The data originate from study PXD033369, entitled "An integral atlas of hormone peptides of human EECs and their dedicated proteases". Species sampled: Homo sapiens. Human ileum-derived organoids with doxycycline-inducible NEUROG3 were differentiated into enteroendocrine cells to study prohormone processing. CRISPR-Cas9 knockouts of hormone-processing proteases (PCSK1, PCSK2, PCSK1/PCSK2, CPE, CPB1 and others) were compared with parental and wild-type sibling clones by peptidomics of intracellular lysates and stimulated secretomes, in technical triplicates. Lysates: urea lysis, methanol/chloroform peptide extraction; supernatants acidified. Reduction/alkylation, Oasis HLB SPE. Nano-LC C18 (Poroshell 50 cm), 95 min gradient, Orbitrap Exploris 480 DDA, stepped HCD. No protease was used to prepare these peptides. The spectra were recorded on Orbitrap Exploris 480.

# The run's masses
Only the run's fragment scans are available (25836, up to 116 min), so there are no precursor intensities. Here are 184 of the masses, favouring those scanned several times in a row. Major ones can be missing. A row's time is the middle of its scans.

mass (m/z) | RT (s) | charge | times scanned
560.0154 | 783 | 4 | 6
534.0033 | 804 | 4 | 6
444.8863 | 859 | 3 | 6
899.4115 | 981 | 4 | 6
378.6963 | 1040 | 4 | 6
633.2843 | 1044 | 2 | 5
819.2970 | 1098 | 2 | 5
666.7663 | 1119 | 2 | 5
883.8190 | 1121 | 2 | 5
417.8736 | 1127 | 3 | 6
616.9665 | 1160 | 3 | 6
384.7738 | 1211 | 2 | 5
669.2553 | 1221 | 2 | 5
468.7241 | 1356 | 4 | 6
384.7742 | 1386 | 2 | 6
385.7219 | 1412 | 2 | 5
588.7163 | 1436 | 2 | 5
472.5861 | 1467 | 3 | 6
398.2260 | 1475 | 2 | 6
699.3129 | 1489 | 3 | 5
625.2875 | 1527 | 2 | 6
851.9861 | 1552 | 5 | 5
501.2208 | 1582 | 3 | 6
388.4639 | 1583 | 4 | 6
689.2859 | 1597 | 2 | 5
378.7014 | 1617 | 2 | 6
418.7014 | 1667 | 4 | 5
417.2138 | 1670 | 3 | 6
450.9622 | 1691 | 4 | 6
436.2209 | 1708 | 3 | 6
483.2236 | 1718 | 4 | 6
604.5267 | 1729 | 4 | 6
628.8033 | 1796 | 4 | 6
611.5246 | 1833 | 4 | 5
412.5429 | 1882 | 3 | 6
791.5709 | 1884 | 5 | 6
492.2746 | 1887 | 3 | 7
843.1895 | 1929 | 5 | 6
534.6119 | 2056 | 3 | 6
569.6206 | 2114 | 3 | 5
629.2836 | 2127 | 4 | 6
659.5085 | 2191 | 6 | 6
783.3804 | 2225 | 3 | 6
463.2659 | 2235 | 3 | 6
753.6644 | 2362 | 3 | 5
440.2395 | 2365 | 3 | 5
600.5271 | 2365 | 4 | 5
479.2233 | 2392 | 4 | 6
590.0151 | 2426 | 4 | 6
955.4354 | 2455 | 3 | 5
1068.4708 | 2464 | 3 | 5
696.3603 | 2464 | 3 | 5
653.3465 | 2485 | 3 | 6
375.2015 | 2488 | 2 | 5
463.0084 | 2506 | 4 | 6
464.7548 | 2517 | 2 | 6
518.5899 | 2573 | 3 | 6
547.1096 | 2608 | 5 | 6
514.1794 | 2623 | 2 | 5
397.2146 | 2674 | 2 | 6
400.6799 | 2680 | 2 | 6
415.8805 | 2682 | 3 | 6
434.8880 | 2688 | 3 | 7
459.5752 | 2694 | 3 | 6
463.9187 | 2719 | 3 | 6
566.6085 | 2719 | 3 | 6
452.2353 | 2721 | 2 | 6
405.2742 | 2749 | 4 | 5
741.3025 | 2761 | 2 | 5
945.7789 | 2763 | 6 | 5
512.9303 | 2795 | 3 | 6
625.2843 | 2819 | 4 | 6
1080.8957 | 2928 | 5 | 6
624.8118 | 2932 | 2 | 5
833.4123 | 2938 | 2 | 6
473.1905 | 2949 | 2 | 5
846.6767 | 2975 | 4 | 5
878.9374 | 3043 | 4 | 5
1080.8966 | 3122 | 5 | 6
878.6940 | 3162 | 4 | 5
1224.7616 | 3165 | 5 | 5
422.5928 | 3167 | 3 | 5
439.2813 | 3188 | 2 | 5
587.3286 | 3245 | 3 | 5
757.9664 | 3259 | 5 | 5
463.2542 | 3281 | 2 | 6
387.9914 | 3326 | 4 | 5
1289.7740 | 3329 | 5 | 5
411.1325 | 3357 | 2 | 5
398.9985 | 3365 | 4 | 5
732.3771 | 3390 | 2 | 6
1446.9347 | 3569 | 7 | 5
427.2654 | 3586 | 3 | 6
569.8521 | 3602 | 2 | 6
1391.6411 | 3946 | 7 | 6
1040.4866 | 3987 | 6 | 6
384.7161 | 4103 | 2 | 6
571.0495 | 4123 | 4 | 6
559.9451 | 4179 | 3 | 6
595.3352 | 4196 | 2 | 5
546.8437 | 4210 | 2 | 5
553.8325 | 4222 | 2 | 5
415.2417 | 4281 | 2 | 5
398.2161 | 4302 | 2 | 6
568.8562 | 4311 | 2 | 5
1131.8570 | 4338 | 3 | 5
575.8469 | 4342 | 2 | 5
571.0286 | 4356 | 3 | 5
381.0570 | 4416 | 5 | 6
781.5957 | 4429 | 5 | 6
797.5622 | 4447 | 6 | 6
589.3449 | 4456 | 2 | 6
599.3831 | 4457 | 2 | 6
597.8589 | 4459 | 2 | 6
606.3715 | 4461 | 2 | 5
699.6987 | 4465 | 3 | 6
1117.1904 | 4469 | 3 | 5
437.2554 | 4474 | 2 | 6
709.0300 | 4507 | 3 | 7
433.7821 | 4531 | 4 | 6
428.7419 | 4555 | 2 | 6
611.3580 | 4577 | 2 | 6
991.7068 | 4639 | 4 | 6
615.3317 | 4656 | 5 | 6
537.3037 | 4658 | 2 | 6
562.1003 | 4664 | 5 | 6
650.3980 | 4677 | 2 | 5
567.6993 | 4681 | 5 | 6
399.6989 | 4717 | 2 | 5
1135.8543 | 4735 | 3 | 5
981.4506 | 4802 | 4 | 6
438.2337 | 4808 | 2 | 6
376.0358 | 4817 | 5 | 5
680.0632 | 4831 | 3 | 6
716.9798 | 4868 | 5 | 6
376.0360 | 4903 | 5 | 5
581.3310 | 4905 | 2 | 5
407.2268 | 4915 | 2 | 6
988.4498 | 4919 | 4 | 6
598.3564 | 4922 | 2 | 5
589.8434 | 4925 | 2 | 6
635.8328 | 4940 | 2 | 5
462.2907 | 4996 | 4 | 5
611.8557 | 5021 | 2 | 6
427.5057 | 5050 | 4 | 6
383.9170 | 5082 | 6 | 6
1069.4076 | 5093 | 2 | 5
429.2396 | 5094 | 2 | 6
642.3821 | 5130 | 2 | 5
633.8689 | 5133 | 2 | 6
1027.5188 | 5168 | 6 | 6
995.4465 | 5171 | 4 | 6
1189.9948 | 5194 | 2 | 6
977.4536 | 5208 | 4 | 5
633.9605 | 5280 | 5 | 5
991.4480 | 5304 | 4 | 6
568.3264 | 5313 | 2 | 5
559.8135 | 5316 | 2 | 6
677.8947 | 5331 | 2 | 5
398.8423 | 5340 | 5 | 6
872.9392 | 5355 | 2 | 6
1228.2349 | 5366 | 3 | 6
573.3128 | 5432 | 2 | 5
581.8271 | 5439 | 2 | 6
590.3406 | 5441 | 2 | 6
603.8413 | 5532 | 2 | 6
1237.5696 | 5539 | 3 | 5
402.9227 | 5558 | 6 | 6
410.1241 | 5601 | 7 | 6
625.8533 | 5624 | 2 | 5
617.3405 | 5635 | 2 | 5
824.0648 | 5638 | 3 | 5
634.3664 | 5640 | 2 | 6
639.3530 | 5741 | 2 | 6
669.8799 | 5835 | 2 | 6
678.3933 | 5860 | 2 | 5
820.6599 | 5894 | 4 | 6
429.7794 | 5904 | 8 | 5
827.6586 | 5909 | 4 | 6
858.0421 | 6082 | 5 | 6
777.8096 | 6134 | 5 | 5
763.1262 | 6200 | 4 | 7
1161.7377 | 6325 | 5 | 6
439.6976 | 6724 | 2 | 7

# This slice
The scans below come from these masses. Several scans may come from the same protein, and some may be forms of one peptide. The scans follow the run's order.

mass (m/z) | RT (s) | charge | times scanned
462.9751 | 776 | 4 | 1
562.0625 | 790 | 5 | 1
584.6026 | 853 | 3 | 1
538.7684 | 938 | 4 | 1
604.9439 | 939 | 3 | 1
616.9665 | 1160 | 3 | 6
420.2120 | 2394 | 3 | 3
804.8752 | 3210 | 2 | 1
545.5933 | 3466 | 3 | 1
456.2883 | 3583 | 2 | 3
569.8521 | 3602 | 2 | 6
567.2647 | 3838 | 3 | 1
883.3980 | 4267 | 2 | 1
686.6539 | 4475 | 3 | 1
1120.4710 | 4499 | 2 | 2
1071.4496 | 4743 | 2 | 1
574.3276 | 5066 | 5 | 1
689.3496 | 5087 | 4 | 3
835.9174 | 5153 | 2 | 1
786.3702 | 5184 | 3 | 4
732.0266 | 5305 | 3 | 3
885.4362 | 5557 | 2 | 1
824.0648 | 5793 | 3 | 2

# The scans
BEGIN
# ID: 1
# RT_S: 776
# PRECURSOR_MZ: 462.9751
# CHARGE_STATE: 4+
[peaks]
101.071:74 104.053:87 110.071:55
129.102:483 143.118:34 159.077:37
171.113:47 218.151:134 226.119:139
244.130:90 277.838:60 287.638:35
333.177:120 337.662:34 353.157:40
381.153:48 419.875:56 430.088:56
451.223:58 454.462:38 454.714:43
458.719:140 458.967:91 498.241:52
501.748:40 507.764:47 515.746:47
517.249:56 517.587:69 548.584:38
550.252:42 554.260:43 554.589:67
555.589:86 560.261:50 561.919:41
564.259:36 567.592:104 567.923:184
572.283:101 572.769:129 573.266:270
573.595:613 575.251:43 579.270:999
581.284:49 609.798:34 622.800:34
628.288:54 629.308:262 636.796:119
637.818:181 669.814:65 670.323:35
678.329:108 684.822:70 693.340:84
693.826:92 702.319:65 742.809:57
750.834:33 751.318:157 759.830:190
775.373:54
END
Annotated peaks: [(101.071, "Imm-Q"), (104.053, "Imm-M"), (110.071, "Imm-H"), (143.118, "a2"), (171.113, "b2"), (218.151, "y2"), (287.638, "y5-H2O++"), (333.177, "y3"), (381.153, "int GEGH"), (419.875, "b11+++"), (458.719, "p-NH3++++"), (458.967, "p-NH3++++ M+1"), (498.241, "y12+++"), (507.764, "b9++"), (517.249, "y13+++"), (517.587, "y13+++ M+1"), (560.261, "y14+++"), (572.283, "b10++"), (575.251, "y5-NH3"), (579.270, "y15+++"), (609.798, "y10++"), (629.308, "b11++"), (669.814, "y11-NH3++"), (678.329, "y11++"), (684.822, "b12-NH3++"), (693.340, "b12++"), (775.373, "y13++")]
Top hit: LGEGHHRVQENQMDKA (firm)
Protein: Secretogranin-1 (CHGB, P05060)

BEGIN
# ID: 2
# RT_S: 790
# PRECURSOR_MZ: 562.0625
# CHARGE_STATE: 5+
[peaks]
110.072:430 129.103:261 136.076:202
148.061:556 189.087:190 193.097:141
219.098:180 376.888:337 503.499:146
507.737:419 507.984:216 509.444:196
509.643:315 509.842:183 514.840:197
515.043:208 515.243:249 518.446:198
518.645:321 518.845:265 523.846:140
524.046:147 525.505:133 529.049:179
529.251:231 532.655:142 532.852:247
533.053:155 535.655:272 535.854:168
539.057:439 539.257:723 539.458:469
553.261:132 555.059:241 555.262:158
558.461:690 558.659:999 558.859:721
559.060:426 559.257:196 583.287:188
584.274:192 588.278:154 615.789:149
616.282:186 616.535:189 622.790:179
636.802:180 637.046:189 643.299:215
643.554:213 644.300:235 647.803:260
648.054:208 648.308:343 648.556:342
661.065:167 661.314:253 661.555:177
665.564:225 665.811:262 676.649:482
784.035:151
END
Annotated peaks: [(110.072, "Imm-H"), (136.076, "Imm-Y"), (148.061, "y1"), (189.087, "a2"), (219.098, "y2"), (518.845, "y21^5"), (539.057, "y22^5"), (539.257, "y22^5 M+1"), (539.458, "y22^5 M+2"), (558.461, "p-H2O^5"), (558.659, "p-NH3^5"), (558.859, "p-NH3^5 M+1"), (559.060, "p-NH3^5 M+2"), (559.257, "p-NH3^5 M+3"), (583.287, "b14+++"), (784.035, "b19+++")]
Top hit: DTKENREEARFQDKQYSSHHTAE (tentative)
Protein: Secretogranin-1 (CHGB, P05060), if the peptide is right

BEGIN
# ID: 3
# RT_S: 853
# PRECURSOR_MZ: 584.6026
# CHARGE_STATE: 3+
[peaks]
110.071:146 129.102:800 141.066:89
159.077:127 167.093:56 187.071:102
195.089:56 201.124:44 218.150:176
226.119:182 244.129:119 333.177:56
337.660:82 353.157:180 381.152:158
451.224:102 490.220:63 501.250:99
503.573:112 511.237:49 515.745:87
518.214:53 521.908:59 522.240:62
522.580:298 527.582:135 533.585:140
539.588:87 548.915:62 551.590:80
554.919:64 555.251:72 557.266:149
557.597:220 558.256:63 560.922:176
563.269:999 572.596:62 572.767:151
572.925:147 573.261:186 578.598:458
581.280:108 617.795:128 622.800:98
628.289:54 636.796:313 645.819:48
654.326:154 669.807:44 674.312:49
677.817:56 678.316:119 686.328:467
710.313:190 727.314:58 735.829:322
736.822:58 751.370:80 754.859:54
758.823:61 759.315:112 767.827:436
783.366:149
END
Annotated peaks: [(110.071, "Imm-H"), (159.077, "a2"), (167.093, "y3++"), (187.071, "b2"), (195.089, "int GH"), (201.124, "y2-NH3"), (218.150, "y2"), (244.129, "int DK"), (333.177, "y3"), (337.660, "b6++"), (353.157, "a4"), (381.152, "b4"), (451.224, "b8++"), (490.220, "a5"), (503.573, "y12+++"), (515.745, "b9++"), (518.214, "b5"), (522.580, "y13+++"), (563.269, "p-CH4SO+++"), (572.767, "b10++"), (578.598, "p-H2O+++"), (617.795, "y10++"), (628.289, "b11-NH3++"), (636.796, "b11++"), (654.326, "y11-CH4SO++"), (674.312, "b6"), (677.817, "y11-NH3++"), (686.328, "y11++"), (710.313, "b12++"), (751.370, "y13-CH4SO++"), (754.859, "y12++"), (758.823, "b13-H2O++"), (759.315, "b13-NH3++"), (767.827, "b13++"), (783.366, "y13++")]
Top hit: GEGHHRVQENQM[+15.9949]DKA (firm)
Protein: Secretogranin-1 (CHGB, P05060)

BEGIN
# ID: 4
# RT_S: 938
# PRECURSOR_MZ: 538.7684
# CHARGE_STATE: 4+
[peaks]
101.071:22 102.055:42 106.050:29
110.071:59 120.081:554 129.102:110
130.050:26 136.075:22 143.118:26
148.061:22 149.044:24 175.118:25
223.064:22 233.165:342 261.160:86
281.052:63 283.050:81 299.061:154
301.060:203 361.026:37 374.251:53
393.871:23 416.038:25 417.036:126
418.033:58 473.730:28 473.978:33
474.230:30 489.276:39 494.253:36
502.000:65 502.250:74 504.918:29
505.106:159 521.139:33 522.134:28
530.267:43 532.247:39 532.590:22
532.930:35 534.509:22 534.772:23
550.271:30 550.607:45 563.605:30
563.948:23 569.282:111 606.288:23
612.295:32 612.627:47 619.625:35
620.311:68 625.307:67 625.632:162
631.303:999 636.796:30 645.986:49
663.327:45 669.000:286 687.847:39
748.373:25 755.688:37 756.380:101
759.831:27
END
Annotated peaks: [(101.071, "Imm-Q"), (102.055, "Imm-E"), (110.071, "Imm-H"), (120.081, "Imm-F"), (175.118, "y1"), (233.165, "a2"), (261.160, "b2"), (374.251, "y3"), (473.730, "y16++++"), (473.978, "y16++++ M+1"), (474.230, "y16++++ M+2"), (489.276, "y4"), (502.000, "y17++++"), (502.250, "y17++++ M+1"), (534.509, "p-NH3++++"), (550.271, "y13+++"), (550.607, "y13+++ M+1"), (569.282, "y14+++"), (612.295, "y15+++"), (612.627, "y15+++ M+1"), (620.311, "y5"), (631.303, "y16+++"), (669.000, "y17+++"), (687.847, "y11++"), (748.373, "y6"), (756.380, "y12++")]
Top hit: FLGEGHHRVQENQMDKAR (firm)
Protein: Secretogranin-1 (CHGB, P05060)

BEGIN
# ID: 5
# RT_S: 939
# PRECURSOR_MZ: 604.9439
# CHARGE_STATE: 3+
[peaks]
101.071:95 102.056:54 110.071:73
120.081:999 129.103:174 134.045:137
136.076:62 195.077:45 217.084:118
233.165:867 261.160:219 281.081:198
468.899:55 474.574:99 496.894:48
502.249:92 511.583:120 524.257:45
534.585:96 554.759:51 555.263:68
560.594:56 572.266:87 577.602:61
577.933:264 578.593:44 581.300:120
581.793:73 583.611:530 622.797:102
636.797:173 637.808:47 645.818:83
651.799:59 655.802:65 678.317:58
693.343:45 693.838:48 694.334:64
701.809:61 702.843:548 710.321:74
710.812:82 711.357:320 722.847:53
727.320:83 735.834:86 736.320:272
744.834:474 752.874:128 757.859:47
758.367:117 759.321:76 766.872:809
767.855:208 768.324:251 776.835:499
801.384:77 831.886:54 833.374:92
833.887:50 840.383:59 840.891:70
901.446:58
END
Annotated peaks: [(101.071, "Imm-Q"), (102.056, "Imm-E"), (110.071, "Imm-H"), (120.081, "Imm-F"), (134.045, "y1"), (217.084, "y2-CH4SO"), (233.165, "a2"), (261.160, "b2"), (281.081, "y2"), (581.300, "b10++"), (583.611, "p-CH4SO+++"), (645.818, "b11++"), (693.838, "b12-H2O++"), (694.334, "b12-NH3++"), (702.843, "b12++"), (744.834, "y13-CH4SO++"), (766.872, "b13++"), (768.324, "y13-NH3++"), (776.835, "y13++"), (833.374, "y14++"), (840.383, "b14++"), (840.891, "b14++ M+1")]
Top hit: FLGEGHHRVQENQM[+15.9949]D (firm)
Protein: Secretogranin-1 (CHGB, P05060)

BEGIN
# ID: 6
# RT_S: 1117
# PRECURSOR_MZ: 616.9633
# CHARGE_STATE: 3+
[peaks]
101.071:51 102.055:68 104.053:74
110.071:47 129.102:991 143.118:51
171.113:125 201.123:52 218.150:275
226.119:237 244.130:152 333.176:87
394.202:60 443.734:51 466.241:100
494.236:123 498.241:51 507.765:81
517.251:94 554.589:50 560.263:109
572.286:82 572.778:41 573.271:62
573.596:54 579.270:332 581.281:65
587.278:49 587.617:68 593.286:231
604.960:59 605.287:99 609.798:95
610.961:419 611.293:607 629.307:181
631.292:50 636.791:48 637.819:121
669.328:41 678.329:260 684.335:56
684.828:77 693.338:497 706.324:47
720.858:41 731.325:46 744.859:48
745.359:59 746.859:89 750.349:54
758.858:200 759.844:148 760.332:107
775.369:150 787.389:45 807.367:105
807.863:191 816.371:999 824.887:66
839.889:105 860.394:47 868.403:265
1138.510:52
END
The same neutral mass as scan 1, at another charge, but 6 min later. The peaks in common include scan 1's y2, y3, y10++, y11++, y13++, y13+++, y14+++ and y15+++.
Annotated peaks: [(101.071, "Imm-Q"), (102.055, "Imm-E"), (104.053, "Imm-M"), (110.071, "Imm-H"), (143.118, "a2"), (171.113, "b2"), (201.123, "y2-NH3"), (218.150, "y2"), (244.130, "int DK"), (333.176, "y3"), (394.202, "b7++"), (443.734, "b8++"), (466.241, "a5"), (494.236, "b5"), (507.765, "b9++"), (517.251, "y13+++"), (560.263, "y14+++"), (572.286, "b10++"), (579.270, "y15+++"), (609.798, "y10++"), (610.961, "p-H2O+++"), (611.293, "p-NH3+++"), (629.307, "b11++"), (631.292, "b6"), (669.328, "y11-H2O++"), (678.329, "y11++"), (684.335, "b12-H2O++"), (684.828, "b12-NH3++"), (693.338, "b12++"), (706.324, "y6"), (746.859, "y12++"), (750.349, "b13-NH3++"), (758.858, "b13++"), (775.369, "y13++"), (787.389, "b7"), (807.367, "b14-H2O++"), (807.863, "b14-NH3++"), (816.371, "b14++"), (839.889, "y14++"), (868.403, "y15++")]
Top hit: LGEGHHRVQENQMDKA (firm)
Protein: Secretogranin-1 (CHGB, P05060)

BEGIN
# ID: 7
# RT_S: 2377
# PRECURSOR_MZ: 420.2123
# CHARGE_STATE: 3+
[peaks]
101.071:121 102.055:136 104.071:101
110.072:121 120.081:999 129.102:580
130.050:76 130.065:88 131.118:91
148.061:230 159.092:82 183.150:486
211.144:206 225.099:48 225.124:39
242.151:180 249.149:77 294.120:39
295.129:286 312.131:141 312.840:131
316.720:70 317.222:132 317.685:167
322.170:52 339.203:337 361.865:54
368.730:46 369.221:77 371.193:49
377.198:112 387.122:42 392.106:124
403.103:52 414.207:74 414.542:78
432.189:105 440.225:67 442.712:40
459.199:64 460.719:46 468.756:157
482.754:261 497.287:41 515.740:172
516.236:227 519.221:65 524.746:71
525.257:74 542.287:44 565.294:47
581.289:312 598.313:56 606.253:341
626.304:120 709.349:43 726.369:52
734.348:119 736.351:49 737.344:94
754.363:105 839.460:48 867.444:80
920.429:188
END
Annotated peaks: [(101.071, "Imm-Q"), (102.055, "Imm-E"), (110.072, "Imm-H"), (120.081, "Imm-F"), (130.050, "y1-H2O"), (148.061, "y1"), (159.092, "Imm-W"), (183.150, "a2"), (211.144, "b2"), (225.099, "int SH"), (242.151, "int LQ"), (294.120, "int SSH-H2O"), (295.129, "y2"), (312.131, "int SSH"), (339.203, "b3"), (414.207, "p-H2O+++"), (414.542, "p-NH3+++"), (432.189, "y3"), (440.225, "int KSSH"), (459.199, "int SSHF"), (460.719, "y7++"), (482.754, "b8++"), (515.740, "y8-H2O++"), (516.236, "y8-NH3++"), (519.221, "y4"), (524.746, "y8++"), (581.289, "y9++"), (606.253, "y5"), (734.348, "y6"), (920.429, "y7")]
Top hit: PLQWKSSHFE (firm)
Protein: Secretogranin-1 (CHGB, P05060)

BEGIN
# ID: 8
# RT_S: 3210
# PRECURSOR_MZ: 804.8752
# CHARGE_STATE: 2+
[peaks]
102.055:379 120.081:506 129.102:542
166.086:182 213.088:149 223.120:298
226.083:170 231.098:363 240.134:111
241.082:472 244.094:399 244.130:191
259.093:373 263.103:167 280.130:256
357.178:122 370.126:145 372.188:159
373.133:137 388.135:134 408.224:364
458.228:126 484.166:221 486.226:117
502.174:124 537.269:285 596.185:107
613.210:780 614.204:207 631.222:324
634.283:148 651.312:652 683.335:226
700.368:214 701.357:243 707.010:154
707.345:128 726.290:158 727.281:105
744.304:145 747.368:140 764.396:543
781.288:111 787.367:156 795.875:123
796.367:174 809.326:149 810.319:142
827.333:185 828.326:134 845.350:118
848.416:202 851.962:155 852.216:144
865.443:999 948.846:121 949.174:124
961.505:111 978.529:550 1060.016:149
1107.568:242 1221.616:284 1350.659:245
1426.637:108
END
Annotated peaks: [(102.055, "a1"), (120.081, "Imm-F"), (166.086, "y1"), (226.083, "int EN-H2O"), (231.098, "a2"), (241.082, "b2-H2O"), (244.094, "int EN"), (259.093, "b2"), (263.103, "y2-NH3"), (280.130, "y2"), (357.178, "int NEL"), (370.126, "b3-H2O"), (372.188, "int NEK"), (373.133, "int EEN"), (388.135, "b3"), (408.224, "y3"), (458.228, "int NELT"), (484.166, "b4-H2O"), (502.174, "b4"), (537.269, "y4"), (613.210, "b5-H2O"), (631.222, "b5"), (634.283, "y5-NH3"), (651.312, "y5"), (726.290, "b6-H2O"), (727.281, "b6-NH3"), (744.304, "b6"), (747.368, "y6-NH3"), (764.396, "y6"), (795.875, "p-H2O++"), (796.367, "p-NH3++"), (828.326, "b7-NH3"), (845.350, "b7"), (848.416, "y7-NH3"), (865.443, "y7"), (961.505, "y8-NH3"), (978.529, "y8"), (1107.568, "y9"), (1221.616, "y10"), (1350.659, "y11"), (1426.637, "b12-NH3")]
Top hit: EEENELTLNEKNF (firm)
Protein: Secretogranin-1 (CHGB, P05060)

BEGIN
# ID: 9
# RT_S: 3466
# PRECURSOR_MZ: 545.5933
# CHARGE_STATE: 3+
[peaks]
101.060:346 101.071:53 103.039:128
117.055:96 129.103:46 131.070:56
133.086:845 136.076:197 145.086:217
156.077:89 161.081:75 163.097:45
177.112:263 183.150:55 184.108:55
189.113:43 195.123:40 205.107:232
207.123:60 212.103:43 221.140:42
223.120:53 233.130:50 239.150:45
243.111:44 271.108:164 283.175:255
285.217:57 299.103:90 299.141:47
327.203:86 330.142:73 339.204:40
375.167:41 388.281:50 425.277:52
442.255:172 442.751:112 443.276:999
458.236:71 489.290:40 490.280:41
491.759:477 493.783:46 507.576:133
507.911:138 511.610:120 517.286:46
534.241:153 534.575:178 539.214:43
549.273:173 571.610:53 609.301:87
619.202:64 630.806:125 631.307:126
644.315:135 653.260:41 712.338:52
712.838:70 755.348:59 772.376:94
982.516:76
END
Annotated peaks: [(101.071, "Imm-Q"), (136.076, "Imm-Y"), (156.077, "y1"), (184.108, "a2"), (212.103, "b2"), (243.111, "y2"), (330.142, "y3"), (339.204, "int PLQ"), (375.167, "b3"), (458.236, "y4"), (491.759, "y8++"), (507.576, "y12+++"), (507.911, "y12+++ M+1"), (539.214, "int PYYD"), (549.273, "y9++"), (630.806, "y10++"), (631.307, "y10++ M+1"), (644.315, "y5"), (653.260, "b5"), (712.338, "y11++"), (712.838, "y11++ M+1"), (755.348, "y6-NH3"), (772.376, "y6"), (982.516, "y8")]
Top hit: NPYYDPLQWKSSH (firm)
Protein: Secretogranin-1 (CHGB, P05060)

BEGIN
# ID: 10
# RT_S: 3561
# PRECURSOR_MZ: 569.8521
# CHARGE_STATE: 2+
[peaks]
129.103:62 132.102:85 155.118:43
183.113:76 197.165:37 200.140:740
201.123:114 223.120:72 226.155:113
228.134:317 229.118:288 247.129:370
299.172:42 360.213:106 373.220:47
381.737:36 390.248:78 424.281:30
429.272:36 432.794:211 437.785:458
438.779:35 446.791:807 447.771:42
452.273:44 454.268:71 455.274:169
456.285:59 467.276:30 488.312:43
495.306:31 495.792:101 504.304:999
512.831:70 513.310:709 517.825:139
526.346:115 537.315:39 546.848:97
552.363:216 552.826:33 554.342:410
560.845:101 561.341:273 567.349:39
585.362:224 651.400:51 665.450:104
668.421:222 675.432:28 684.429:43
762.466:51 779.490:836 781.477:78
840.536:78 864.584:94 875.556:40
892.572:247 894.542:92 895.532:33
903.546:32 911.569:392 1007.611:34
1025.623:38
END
Annotated peaks: [(132.102, "y1"), (200.140, "a2"), (226.155, "int PK"), (228.134, "b2"), (229.118, "y2-H2O"), (247.129, "y2"), (299.172, "b3"), (360.213, "y3"), (381.737, "b7-NH3++"), (390.248, "b7++"), (437.785, "b8-H2O++"), (446.791, "b8++"), (447.771, "y8-NH3++"), (454.268, "int PKLD"), (455.274, "b4"), (456.285, "y8++"), (488.312, "y4"), (495.792, "b9-NH3++"), (504.304, "b9++"), (512.831, "y9++"), (526.346, "a5"), (537.315, "b5-NH3"), (554.342, "b5"), (560.845, "p-H2O++"), (561.341, "p-NH3++"), (567.349, "y5-H2O"), (585.362, "y5"), (651.400, "b6"), (684.429, "y6"), (762.466, "b7-NH3"), (779.490, "b7"), (840.536, "y7"), (864.584, "a8"), (875.556, "b8-NH3"), (892.572, "b8"), (894.542, "y8-NH3"), (911.569, "y8")]
Top hit: NLARVPKLDL (firm)
Protein: Secretogranin-1 (CHGB, P05060)

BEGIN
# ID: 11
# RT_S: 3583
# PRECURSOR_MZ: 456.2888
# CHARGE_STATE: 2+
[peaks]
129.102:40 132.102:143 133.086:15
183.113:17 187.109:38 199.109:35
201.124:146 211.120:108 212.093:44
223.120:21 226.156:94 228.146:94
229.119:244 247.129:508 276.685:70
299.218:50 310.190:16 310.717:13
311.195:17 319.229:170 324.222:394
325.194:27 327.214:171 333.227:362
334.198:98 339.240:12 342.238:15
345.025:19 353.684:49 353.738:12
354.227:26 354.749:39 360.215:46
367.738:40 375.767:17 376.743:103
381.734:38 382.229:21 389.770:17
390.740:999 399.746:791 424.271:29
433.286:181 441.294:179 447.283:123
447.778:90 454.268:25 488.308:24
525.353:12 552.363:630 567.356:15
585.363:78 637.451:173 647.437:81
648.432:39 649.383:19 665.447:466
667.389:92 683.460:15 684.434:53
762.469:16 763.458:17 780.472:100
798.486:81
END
Compared with scan 10, the neutral mass is about 227.13 Da lighter. The peaks in common include that scan's y1, y2, y3, y4, y5 and y6. Moved by the same mass, divided by the ion's charge: scan 10's b4 to 228.146 (b2 here), b5 to 327.214 (b3 here), b6 to 424.271 (b4 here), b7 to 552.363 (b5 here), b7++ to 276.685 (b5++ here).
Annotated peaks: [(132.102, "y1"), (211.120, "b2-NH3"), (226.156, "int PK"), (228.146, "b2"), (229.119, "y2-H2O"), (247.129, "y2"), (276.685, "b5++"), (299.218, "a3"), (310.190, "b3-NH3"), (324.222, "b6-H2O++"), (327.214, "b3"), (333.227, "b6++"), (339.240, "int PKL"), (360.215, "y3"), (381.734, "b7-H2O++"), (382.229, "b7-NH3++"), (390.740, "b7++"), (424.271, "b4"), (447.283, "p-H2O++"), (447.778, "p-NH3++"), (454.268, "int PKLD"), (488.308, "y4"), (552.363, "b5"), (567.356, "y5-H2O"), (585.363, "y5"), (637.451, "a6"), (647.437, "b6-H2O"), (665.447, "b6"), (684.434, "y6"), (762.469, "b7-H2O"), (780.472, "b7")]
Top hit: ARVPKLDL (firm)
Protein: Secretogranin-1 (CHGB, P05060)

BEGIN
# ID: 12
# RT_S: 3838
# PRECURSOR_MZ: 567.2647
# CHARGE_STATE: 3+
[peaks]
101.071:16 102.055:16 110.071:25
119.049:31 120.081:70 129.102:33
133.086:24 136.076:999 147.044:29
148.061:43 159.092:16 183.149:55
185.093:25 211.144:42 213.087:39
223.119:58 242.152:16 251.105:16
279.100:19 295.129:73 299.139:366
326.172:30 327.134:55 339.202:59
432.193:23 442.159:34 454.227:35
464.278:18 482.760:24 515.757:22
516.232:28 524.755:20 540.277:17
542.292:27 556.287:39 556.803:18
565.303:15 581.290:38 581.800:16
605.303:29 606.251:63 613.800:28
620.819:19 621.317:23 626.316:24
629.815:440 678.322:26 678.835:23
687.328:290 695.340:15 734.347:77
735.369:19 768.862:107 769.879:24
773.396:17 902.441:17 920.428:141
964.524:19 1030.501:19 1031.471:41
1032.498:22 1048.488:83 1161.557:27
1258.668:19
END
Relative to scan 7, the neutral mass is about 441.16 Da heavier. Recurring here: scan 7's y1, y2, y3, y5, y6, y7 and y9++.
Annotated peaks: [(101.071, "Imm-Q"), (102.055, "Imm-E"), (110.071, "Imm-H"), (120.081, "Imm-F"), (136.076, "Imm-Y"), (148.061, "y1"), (159.092, "Imm-W"), (183.149, "int PL-CO"), (185.093, "int DP-CO"), (211.144, "int PL"), (213.087, "int DP"), (242.152, "int LQ"), (251.105, "int YD-CO"), (279.100, "int YD"), (295.129, "y2"), (299.139, "a2"), (326.172, "int DPL"), (327.134, "b2"), (339.202, "int PLQ"), (432.193, "y3"), (442.159, "b3"), (454.227, "int DPLQ"), (516.232, "y8-NH3++"), (581.290, "y9++"), (606.251, "y5"), (629.815, "y10++"), (678.322, "y11-H2O++"), (687.328, "y11++"), (734.347, "y6"), (768.862, "y12++"), (920.428, "y7"), (1031.471, "y8-NH3"), (1048.488, "y8")]
Top hit: YYDPLQWKSSHFE (firm)
Protein: Secretogranin-1 (CHGB, P05060)

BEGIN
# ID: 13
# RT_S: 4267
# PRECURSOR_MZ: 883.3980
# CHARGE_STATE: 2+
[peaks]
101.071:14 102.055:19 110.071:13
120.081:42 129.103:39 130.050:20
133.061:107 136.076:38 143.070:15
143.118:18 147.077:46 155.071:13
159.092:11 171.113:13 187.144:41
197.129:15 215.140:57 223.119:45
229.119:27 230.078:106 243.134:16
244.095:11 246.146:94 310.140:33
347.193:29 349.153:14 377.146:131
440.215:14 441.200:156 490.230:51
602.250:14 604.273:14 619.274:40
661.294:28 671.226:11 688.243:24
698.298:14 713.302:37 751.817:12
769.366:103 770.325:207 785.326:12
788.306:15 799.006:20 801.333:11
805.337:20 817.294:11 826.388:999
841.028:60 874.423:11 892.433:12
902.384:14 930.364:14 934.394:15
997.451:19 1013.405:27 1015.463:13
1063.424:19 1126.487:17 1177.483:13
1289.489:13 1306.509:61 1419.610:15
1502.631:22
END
Annotated peaks: [(102.055, "Imm-E"), (120.081, "Imm-F"), (133.061, "y1"), (229.119, "y2-NH3"), (230.078, "b2"), (246.146, "y2"), (347.193, "y3"), (349.153, "a3"), (377.146, "b3"), (490.230, "b4"), (602.250, "b5-NH3"), (619.274, "b5"), (788.306, "b7-NH3"), (805.337, "b7"), (1063.424, "b9"), (1289.489, "b11-NH3"), (1306.509, "b11"), (1502.631, "b13-H2O")]
Top hit: DNFLEGEEENELTLN (firm)
Protein: Secretogranin-1 (CHGB, P05060)

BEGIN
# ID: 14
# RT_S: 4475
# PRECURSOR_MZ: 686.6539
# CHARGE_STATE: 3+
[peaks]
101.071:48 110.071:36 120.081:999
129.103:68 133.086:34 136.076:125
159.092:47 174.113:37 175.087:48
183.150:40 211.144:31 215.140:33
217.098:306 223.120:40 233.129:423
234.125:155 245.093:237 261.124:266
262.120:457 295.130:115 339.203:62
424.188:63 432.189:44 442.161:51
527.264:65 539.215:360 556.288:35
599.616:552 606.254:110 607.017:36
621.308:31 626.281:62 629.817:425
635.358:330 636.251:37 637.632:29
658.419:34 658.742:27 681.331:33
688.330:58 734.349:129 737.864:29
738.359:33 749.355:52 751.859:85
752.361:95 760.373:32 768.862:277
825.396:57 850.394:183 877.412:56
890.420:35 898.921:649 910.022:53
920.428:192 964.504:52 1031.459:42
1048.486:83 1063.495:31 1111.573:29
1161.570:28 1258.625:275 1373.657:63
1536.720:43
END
Relative to scan 12, this peptide measures about 358.17 Da heavier. The peaks in common include that scan's y2, y3, y5, y6, y7, y8, y10++ and y12++.
Annotated peaks: [(101.071, "Imm-Q"), (110.071, "Imm-H"), (120.081, "Imm-F"), (136.076, "Imm-Y"), (159.092, "Imm-W"), (183.150, "int PL-CO"), (211.144, "int PL"), (233.129, "int PY-CO"), (234.125, "a2"), (245.093, "b2-NH3"), (261.124, "int PY"), (262.120, "b2"), (295.130, "y2"), (339.203, "int PLQ"), (424.188, "int PYY"), (432.189, "y3"), (442.161, "int YYD"), (539.215, "int PYYD"), (599.616, "y14+++"), (606.254, "y5"), (621.308, "y10-NH3++"), (629.817, "y10++"), (637.632, "y15+++"), (734.349, "y6"), (749.355, "int PYYDPL"), (768.862, "y12++"), (850.394, "y13++"), (898.921, "y14++"), (920.428, "y7"), (1031.459, "y8-NH3"), (1048.486, "y8"), (1161.570, "y9"), (1258.625, "y10"), (1373.657, "y11"), (1536.720, "y12")]
Top hit: FNPYYDPLQWKSSHFE (firm)
Protein: Secretogranin-1 (CHGB, P05060)

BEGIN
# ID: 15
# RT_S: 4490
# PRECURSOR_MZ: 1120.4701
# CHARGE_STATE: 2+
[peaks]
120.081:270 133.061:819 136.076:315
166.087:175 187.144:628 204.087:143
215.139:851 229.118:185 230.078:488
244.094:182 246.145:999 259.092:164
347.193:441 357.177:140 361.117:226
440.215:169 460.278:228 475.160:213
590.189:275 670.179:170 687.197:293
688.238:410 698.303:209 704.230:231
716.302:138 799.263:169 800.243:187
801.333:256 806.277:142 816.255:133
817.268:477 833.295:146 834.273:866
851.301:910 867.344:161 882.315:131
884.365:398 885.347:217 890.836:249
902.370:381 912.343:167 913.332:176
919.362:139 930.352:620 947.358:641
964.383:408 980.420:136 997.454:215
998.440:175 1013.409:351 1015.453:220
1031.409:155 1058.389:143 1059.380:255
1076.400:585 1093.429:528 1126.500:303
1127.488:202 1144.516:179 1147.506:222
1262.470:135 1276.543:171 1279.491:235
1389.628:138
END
Relative to scan 13, the neutral mass is about 474.14 Da heavier. The peaks in common include that scan's b2, y1, y2 and y3. Moved by the same mass: that scan's b3 to 851.301 (b7 here), b4 to 964.383 (b8 here), b5 to 1093.429 (b9 here), b7 to 1279.491 (b11 here).
Annotated peaks: [(120.081, "Imm-F"), (133.061, "y1"), (187.144, "int LT-CO"), (215.139, "int LT"), (229.118, "y2-NH3"), (230.078, "b2"), (244.094, "int EN"), (246.145, "y2"), (259.092, "int EE"), (347.193, "y3"), (357.177, "int NEL"), (361.117, "b3"), (460.278, "y4"), (475.160, "b4"), (590.189, "b5"), (687.197, "b6-NH3"), (704.230, "b6"), (833.295, "b7-H2O"), (834.273, "b7-NH3"), (851.301, "b7"), (947.358, "b8-NH3"), (964.383, "b8"), (1076.400, "b9-NH3"), (1093.429, "b9"), (1147.506, "y10"), (1262.470, "b11-NH3"), (1276.543, "y11"), (1279.491, "b11"), (1389.628, "y12")]
Top hit: DNMNDNFLEGEEENELTLN (firm)
Protein: Secretogranin-1 (CHGB, P05060)

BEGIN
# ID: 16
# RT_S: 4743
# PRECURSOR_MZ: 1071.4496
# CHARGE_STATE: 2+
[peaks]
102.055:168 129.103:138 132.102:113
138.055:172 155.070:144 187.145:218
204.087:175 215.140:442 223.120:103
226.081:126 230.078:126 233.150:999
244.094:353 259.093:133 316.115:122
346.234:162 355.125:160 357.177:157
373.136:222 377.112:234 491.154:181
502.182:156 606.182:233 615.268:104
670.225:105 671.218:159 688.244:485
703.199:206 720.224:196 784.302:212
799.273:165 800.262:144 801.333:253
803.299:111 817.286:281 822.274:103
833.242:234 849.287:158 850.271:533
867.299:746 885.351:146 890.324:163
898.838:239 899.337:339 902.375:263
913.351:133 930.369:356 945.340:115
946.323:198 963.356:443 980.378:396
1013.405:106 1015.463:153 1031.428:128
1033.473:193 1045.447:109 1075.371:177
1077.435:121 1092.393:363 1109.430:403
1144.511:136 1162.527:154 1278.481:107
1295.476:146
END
Relative to scan 15, the neutral mass is about 98.04 Da lighter. Shared peaks include scan 15's b2. Moved by the same mass: scan 15's b4 to 377.112 (b3 here), b6 to 606.182 (b5 here).
Annotated peaks: [(102.055, "Imm-E"), (132.102, "y1"), (215.140, "y2-H2O"), (226.081, "int EN-H2O"), (230.078, "b2"), (233.150, "y2"), (244.094, "int EN"), (259.093, "int EE"), (316.115, "int EGE"), (346.234, "y3"), (355.125, "int EEN-H2O"), (357.177, "int NEL"), (373.136, "int EEN"), (377.112, "b3"), (491.154, "b4"), (502.182, "int EEEN"), (606.182, "b5"), (703.199, "b6-NH3"), (720.224, "b6"), (803.299, "b7-CH4SO"), (849.287, "b7-H2O"), (850.271, "b7-NH3"), (867.299, "b7"), (963.356, "b8-NH3"), (980.378, "b8"), (1015.463, "y9-H2O"), (1033.473, "y9"), (1092.393, "b9-NH3"), (1109.430, "b9"), (1144.511, "y10-H2O"), (1162.527, "y10"), (1278.481, "b11-NH3"), (1295.476, "b11")]
Top hit: DNM[+15.9949]NDNFLEGEEENELTL (firm)
Protein: Secretogranin-1 (CHGB, P05060)

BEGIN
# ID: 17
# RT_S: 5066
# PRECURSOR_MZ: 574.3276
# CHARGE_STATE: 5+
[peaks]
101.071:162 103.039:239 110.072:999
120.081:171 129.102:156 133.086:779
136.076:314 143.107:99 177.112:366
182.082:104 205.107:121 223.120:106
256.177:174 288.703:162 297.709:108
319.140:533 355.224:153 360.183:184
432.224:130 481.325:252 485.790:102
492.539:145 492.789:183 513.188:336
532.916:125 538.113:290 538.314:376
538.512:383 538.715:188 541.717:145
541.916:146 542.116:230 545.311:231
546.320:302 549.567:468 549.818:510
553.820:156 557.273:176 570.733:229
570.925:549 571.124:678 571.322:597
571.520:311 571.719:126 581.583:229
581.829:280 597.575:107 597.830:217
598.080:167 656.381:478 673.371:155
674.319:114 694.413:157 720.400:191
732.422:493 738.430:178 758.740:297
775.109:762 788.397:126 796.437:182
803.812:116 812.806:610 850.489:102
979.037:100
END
Annotated peaks: [(101.071, "Imm-Q"), (110.072, "Imm-H"), (120.081, "b2-NH3++"), (136.076, "Imm-Y"), (182.082, "y1"), (256.177, "b2"), (288.703, "b5-H2O++"), (297.709, "b5++"), (319.140, "y2"), (355.224, "b6++"), (432.224, "y3"), (481.325, "b4"), (545.311, "y4"), (570.733, "p-H2O^5"), (570.925, "p-NH3^5"), (571.124, "p-NH3^5 M+1"), (571.322, "p-NH3^5 M+2"), (571.520, "p-NH3^5 M+3"), (656.381, "b16+++"), (673.371, "y5"), (720.400, "y17+++"), (732.422, "b18+++"), (758.740, "y18+++"), (775.109, "b19+++"), (788.397, "y6"), (796.437, "y19+++"), (812.806, "b20+++"), (850.489, "b21+++")]
Top hit: RVPKLDLKRQYDRVAQLDQLLHY (firm)
Protein: Secretogranin-1 (CHGB, P05060)

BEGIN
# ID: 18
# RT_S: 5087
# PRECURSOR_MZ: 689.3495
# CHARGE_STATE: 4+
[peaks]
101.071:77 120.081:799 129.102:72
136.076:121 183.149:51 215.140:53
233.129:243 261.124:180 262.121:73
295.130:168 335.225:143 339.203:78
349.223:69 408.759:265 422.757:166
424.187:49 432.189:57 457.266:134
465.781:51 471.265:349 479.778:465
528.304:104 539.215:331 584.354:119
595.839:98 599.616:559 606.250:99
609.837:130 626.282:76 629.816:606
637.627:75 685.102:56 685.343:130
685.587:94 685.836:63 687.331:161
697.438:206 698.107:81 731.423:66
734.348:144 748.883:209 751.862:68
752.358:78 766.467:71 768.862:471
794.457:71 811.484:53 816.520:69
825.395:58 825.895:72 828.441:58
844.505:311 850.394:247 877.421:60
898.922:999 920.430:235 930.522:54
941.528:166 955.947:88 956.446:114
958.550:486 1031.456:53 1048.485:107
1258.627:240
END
Relative to scan 14, this peptide measures about 696.43 Da heavier. Shared peaks include scan 14's y8, y10, y10++, y12++, y13++, y14++, y14+++ and y15+++. Moved by the same mass: scan 14's b2 to 958.550 (b8 here).
Annotated peaks: [(101.071, "Imm-Q"), (120.081, "Imm-F"), (136.076, "Imm-Y"), (233.129, "int PY-CO"), (261.124, "int PY"), (262.121, "int FN"), (295.130, "y2"), (339.203, "int PLQ"), (349.223, "b6++"), (422.757, "b7++"), (424.187, "int PYY"), (432.189, "y3"), (471.265, "b8-NH3++"), (479.778, "b8++"), (528.304, "b9++"), (539.215, "int PYYD"), (584.354, "b5"), (599.616, "y14+++"), (606.250, "y5"), (609.837, "b10++"), (629.816, "y10++"), (637.627, "y15+++"), (687.331, "y11++"), (697.438, "b6"), (734.348, "y6"), (748.883, "b12++"), (768.862, "y12++"), (844.505, "b7"), (850.394, "y13++"), (898.922, "y14++"), (920.430, "y7"), (941.528, "b8-NH3"), (955.947, "y15++"), (956.446, "y15++ M+1"), (958.550, "b8"), (1031.456, "y8-NH3"), (1048.485, "y8"), (1258.627, "y10")]
Top hit: KRLGELFNPYYDPLQWKSSHFE (firm)
Protein: Secretogranin-1 (CHGB, P05060)

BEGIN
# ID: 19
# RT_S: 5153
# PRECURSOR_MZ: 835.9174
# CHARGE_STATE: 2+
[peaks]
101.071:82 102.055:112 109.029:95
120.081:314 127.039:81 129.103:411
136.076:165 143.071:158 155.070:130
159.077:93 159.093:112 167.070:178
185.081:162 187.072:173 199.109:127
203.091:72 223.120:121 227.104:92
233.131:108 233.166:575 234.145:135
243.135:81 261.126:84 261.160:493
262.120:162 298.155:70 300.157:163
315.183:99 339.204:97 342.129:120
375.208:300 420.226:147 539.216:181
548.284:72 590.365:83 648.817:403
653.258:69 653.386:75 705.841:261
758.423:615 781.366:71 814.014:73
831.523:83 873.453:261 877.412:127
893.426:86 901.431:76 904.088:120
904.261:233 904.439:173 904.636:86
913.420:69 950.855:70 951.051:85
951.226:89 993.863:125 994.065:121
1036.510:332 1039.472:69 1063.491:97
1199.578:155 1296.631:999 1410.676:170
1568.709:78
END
Annotated peaks: [(101.071, "Imm-Q"), (120.081, "Imm-F"), (136.076, "Imm-Y"), (159.093, "Imm-W"), (233.131, "int PY-CO"), (233.166, "a2"), (234.145, "y2"), (261.126, "int PY"), (261.160, "b2"), (262.120, "int FN"), (315.183, "int WK"), (339.204, "int PLQ"), (375.208, "b3"), (420.226, "y3"), (539.216, "int PYYD"), (548.284, "y4"), (648.817, "y10++"), (705.841, "y11++"), (758.423, "y6"), (781.366, "b6-NH3"), (873.453, "y7"), (913.420, "b7"), (1036.510, "y8"), (1199.578, "y9"), (1296.631, "y10"), (1410.676, "y11")]
Top hit: LFNPYYDPLQWKS (firm)
Protein: Secretogranin-1 (CHGB, P05060)

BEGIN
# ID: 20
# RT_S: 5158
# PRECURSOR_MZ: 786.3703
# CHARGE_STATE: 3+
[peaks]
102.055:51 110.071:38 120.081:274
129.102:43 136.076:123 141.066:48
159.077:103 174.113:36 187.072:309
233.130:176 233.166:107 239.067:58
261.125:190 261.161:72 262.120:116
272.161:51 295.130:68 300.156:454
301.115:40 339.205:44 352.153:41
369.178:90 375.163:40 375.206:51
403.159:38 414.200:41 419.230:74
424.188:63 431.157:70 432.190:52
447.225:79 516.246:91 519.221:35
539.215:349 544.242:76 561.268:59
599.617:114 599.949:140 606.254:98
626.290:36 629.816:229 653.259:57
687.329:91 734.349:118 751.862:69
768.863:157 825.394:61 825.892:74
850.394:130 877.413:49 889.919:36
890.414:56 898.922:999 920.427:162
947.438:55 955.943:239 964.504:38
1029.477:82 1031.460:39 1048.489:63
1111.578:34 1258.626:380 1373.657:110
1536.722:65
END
Relative to scan 14, this peptide measures about 299.15 Da heavier. Shared peaks include scan 14's y8, y10, y10++, y11, y12, y12++, y13++ and y14++. Moved by the same mass: scan 14's b2 to 561.268 (b5 here).
Annotated peaks: [(102.055, "Imm-E"), (110.071, "Imm-H"), (120.081, "Imm-F"), (136.076, "Imm-Y"), (159.077, "a2"), (187.072, "b2"), (233.130, "int PY-CO"), (233.166, "int LF-CO"), (261.125, "int PY"), (261.161, "int LF"), (262.120, "int FN"), (272.161, "a3"), (295.130, "y2"), (300.156, "b3"), (339.205, "int PLQ"), (375.206, "int LFN"), (419.230, "a4"), (424.188, "int PYY"), (432.190, "y3"), (447.225, "b4"), (519.221, "y4"), (539.215, "int PYYD"), (544.242, "b5-NH3"), (561.268, "b5"), (606.254, "y5"), (629.816, "y10++"), (687.329, "y11++"), (734.349, "y6"), (768.863, "y12++"), (850.394, "y13++"), (889.919, "y14-H2O++"), (890.414, "y14-NH3++"), (898.922, "y14++"), (920.427, "y7"), (947.438, "y15-NH3++"), (955.943, "y15++"), (1029.477, "y16++"), (1031.460, "y8-NH3"), (1048.489, "y8"), (1258.626, "y10"), (1373.657, "y11"), (1536.722, "y12")]
Top hit: GELFNPYYDPLQWKSSHFE (firm)
Protein: Secretogranin-1 (CHGB, P05060)

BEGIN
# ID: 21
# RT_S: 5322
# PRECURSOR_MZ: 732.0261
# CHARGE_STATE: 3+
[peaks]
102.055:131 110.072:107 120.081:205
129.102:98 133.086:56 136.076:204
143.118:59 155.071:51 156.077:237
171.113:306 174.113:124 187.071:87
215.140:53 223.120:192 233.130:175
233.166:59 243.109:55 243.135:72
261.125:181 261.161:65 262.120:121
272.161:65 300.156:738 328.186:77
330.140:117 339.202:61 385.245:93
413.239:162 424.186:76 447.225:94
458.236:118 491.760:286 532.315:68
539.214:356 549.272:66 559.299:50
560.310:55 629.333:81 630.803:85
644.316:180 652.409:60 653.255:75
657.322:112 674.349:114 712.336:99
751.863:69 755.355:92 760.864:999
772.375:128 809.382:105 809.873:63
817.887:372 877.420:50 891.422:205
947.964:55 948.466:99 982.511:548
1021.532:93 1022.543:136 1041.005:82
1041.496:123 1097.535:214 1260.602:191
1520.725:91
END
Compared with scan 9, the neutral mass is about 559.30 Da heavier. Shared peaks include that scan's y4, y5, y6, y8, y8++, y9++, y10++ and y11++.
Annotated peaks: [(102.055, "Imm-E"), (110.072, "Imm-H"), (120.081, "Imm-F"), (136.076, "Imm-Y"), (143.118, "a2"), (156.077, "y1"), (171.113, "b2"), (187.071, "int GE"), (215.140, "int EL-CO"), (233.130, "int PY-CO"), (233.166, "int LF-CO"), (243.109, "y2"), (243.135, "int EL"), (261.125, "int PY"), (261.161, "int LF"), (262.120, "int FN"), (272.161, "a3"), (300.156, "b3"), (330.140, "y3"), (339.202, "int PLQ"), (385.245, "a4"), (413.239, "b4"), (424.186, "int PYY"), (447.225, "int GELF"), (458.236, "y4"), (491.760, "y8++"), (532.315, "a5"), (539.214, "int PYYD"), (549.272, "y9++"), (560.310, "b5"), (630.803, "y10++"), (644.316, "y5"), (657.322, "b6-NH3"), (674.349, "b6"), (712.336, "y11++"), (751.863, "y12-H2O++"), (755.355, "y6-NH3"), (760.864, "y12++"), (772.375, "y6"), (817.887, "y13++"), (891.422, "y14++"), (947.964, "y15++"), (948.466, "y15++ M+1"), (982.511, "y8"), (1041.005, "y17++"), (1097.535, "b9"), (1260.602, "y10"), (1520.725, "y12")]
Top hit: LGELFNPYYDPLQWKSSH (firm)
Protein: Secretogranin-1 (CHGB, P05060)

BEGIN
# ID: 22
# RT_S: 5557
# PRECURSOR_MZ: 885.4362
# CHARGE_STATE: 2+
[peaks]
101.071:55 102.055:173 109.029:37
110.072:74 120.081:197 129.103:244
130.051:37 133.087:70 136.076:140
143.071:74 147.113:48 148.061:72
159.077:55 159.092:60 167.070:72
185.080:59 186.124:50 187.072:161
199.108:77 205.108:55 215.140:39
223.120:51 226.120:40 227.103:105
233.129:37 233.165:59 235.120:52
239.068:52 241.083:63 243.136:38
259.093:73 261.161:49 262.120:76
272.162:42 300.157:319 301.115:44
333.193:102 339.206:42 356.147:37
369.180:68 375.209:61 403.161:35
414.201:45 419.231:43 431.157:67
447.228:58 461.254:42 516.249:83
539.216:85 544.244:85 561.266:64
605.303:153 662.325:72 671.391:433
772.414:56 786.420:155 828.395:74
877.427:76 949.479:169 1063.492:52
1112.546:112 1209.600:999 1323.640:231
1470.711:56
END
Against scan 20, the neutral mass is about 587.23 Da lighter. The peaks in common include that scan's b2, b3, b4 and b5. Shifted by that mass: scan 20's y6 to 147.113 (y1 here), y7 to 333.193 (y2 here), y8 to 461.254 (y3 here), y10 to 671.391 (y5 here), y11 to 786.420 (y6 here).
Annotated peaks: [(101.071, "Imm-Q"), (102.055, "Imm-E"), (120.081, "Imm-F"), (129.103, "y1-H2O"), (136.076, "Imm-Y"), (147.113, "y1"), (159.077, "a2"), (159.092, "Imm-W"), (187.072, "b2"), (215.140, "int EL-CO"), (233.165, "int LF-CO"), (243.136, "int EL"), (261.161, "int LF"), (262.120, "int FN"), (272.162, "a3"), (300.157, "b3"), (333.193, "y2"), (339.206, "int PLQ"), (419.231, "a4"), (447.228, "b4"), (461.254, "y3"), (539.216, "int PYYD"), (544.244, "b5-NH3"), (561.266, "b5"), (605.303, "y9++"), (662.325, "y10++"), (671.391, "y5"), (786.420, "y6"), (949.479, "y7"), (1112.546, "y8"), (1209.600, "y9"), (1323.640, "y10"), (1470.711, "y11")]
Top hit: GELFNPYYDPLQWK (firm)
Protein: Secretogranin-1 (CHGB, P05060)

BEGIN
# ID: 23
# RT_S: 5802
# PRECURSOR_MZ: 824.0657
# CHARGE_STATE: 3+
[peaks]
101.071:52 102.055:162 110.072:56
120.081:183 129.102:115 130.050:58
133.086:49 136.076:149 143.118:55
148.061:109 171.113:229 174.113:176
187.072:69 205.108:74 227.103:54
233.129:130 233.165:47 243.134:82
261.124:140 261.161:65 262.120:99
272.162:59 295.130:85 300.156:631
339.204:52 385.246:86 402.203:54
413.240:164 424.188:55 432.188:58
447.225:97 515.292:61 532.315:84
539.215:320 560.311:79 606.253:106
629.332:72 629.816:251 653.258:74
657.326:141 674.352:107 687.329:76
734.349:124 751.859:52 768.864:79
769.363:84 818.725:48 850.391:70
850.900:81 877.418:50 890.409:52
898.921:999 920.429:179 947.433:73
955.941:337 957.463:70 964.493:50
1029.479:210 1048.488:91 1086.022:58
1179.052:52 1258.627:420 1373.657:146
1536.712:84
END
Relative to scan 20, the neutral mass is about 113.09 Da heavier. Recurring here: scan 20's y11, y11++, y12, y12++, y13++, y14++, y15++ and y16++. Moved by the same mass: that scan's b2 to 300.156 (b3 here), b3 to 413.240 (b4 here), b4 to 560.311 (b5 here), b5 to 674.352 (b6 here).
Annotated peaks: [(101.071, "Imm-Q"), (102.055, "Imm-E"), (110.072, "Imm-H"), (120.081, "Imm-F"), (130.050, "y1-H2O"), (136.076, "Imm-Y"), (143.118, "a2"), (148.061, "y1"), (171.113, "b2"), (187.072, "int GE"), (233.129, "int PY-CO"), (233.165, "int LF-CO"), (243.134, "int EL"), (261.124, "int PY"), (261.161, "int LF"), (262.120, "int FN"), (272.162, "a3"), (295.130, "y2"), (300.156, "b3"), (339.204, "int PLQ"), (385.246, "a4"), (413.240, "b4"), (424.188, "int PYY"), (432.188, "y3"), (447.225, "int GELF"), (532.315, "a5"), (539.215, "int PYYD"), (560.311, "b5"), (606.253, "y5"), (629.816, "y10++"), (657.326, "b6-NH3"), (674.352, "b6"), (687.329, "y11++"), (734.349, "y6"), (768.864, "y12++"), (769.363, "y12++ M+1"), (850.391, "y13++"), (850.900, "y13++ M+1"), (890.409, "y14-NH3++"), (898.921, "y14++"), (920.429, "y7"), (947.433, "y15-NH3++"), (955.941, "y15++"), (1029.479, "y16++"), (1048.488, "y8"), (1086.022, "y17++"), (1179.052, "y19++"), (1258.627, "y10"), (1373.657, "y11"), (1536.712, "y12")]
Top hit: LGELFNPYYDPLQWKSSHFE (firm)
Protein: Secretogranin-1 (CHGB, P05060)

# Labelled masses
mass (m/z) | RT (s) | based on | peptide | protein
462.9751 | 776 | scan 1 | LGEGHHRVQENQMDKA | CHGB
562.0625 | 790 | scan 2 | DTKENREEARFQDKQYSSHHTAE (uncertain) | CHGB, if the peptide is right
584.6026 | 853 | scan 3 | GEGHHRVQENQM[+15.9949]DKA | CHGB
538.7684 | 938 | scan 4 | FLGEGHHRVQENQMDKAR | CHGB
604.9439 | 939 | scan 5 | FLGEGHHRVQENQM[+15.9949]D | CHGB
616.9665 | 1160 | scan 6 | LGEGHHRVQENQMDKA | CHGB
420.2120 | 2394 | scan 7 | PLQWKSSHFE | CHGB
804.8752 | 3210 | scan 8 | EEENELTLNEKNF | CHGB
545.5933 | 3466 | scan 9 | NPYYDPLQWKSSH | CHGB
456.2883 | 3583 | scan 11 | ARVPKLDL | CHGB
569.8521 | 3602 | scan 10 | NLARVPKLDL | CHGB
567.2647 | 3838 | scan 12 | YYDPLQWKSSHFE | CHGB
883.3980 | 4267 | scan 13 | DNFLEGEEENELTLN | CHGB
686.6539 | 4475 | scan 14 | FNPYYDPLQWKSSHFE | CHGB
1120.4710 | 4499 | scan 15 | DNMNDNFLEGEEENELTLN | CHGB
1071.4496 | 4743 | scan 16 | DNM[+15.9949]NDNFLEGEEENELTL | CHGB
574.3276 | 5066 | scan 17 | RVPKLDLKRQYDRVAQLDQLLHY | CHGB
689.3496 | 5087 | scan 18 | KRLGELFNPYYDPLQWKSSHFE | CHGB
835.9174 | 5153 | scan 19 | LFNPYYDPLQWKS | CHGB
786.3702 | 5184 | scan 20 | GELFNPYYDPLQWKSSHFE | CHGB
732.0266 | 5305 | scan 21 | LGELFNPYYDPLQWKSSH | CHGB
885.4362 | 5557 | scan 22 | GELFNPYYDPLQWK | CHGB
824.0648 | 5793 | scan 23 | LGELFNPYYDPLQWKSSHFE | CHGB

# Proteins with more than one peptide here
- Scans 1, 3, 4, 5, 6, 7, 8, 9, 10, 11, 12, 13, 14, 15, 16, 17, 18, 19, 20, 21, 22 and 23: 21 peptides of Secretogranin-1 (CHGB, P05060). These scans cover residues 440-457, 516-537, 540-562 and 588-613 of its 677 residues. Scan 2 may belong here too.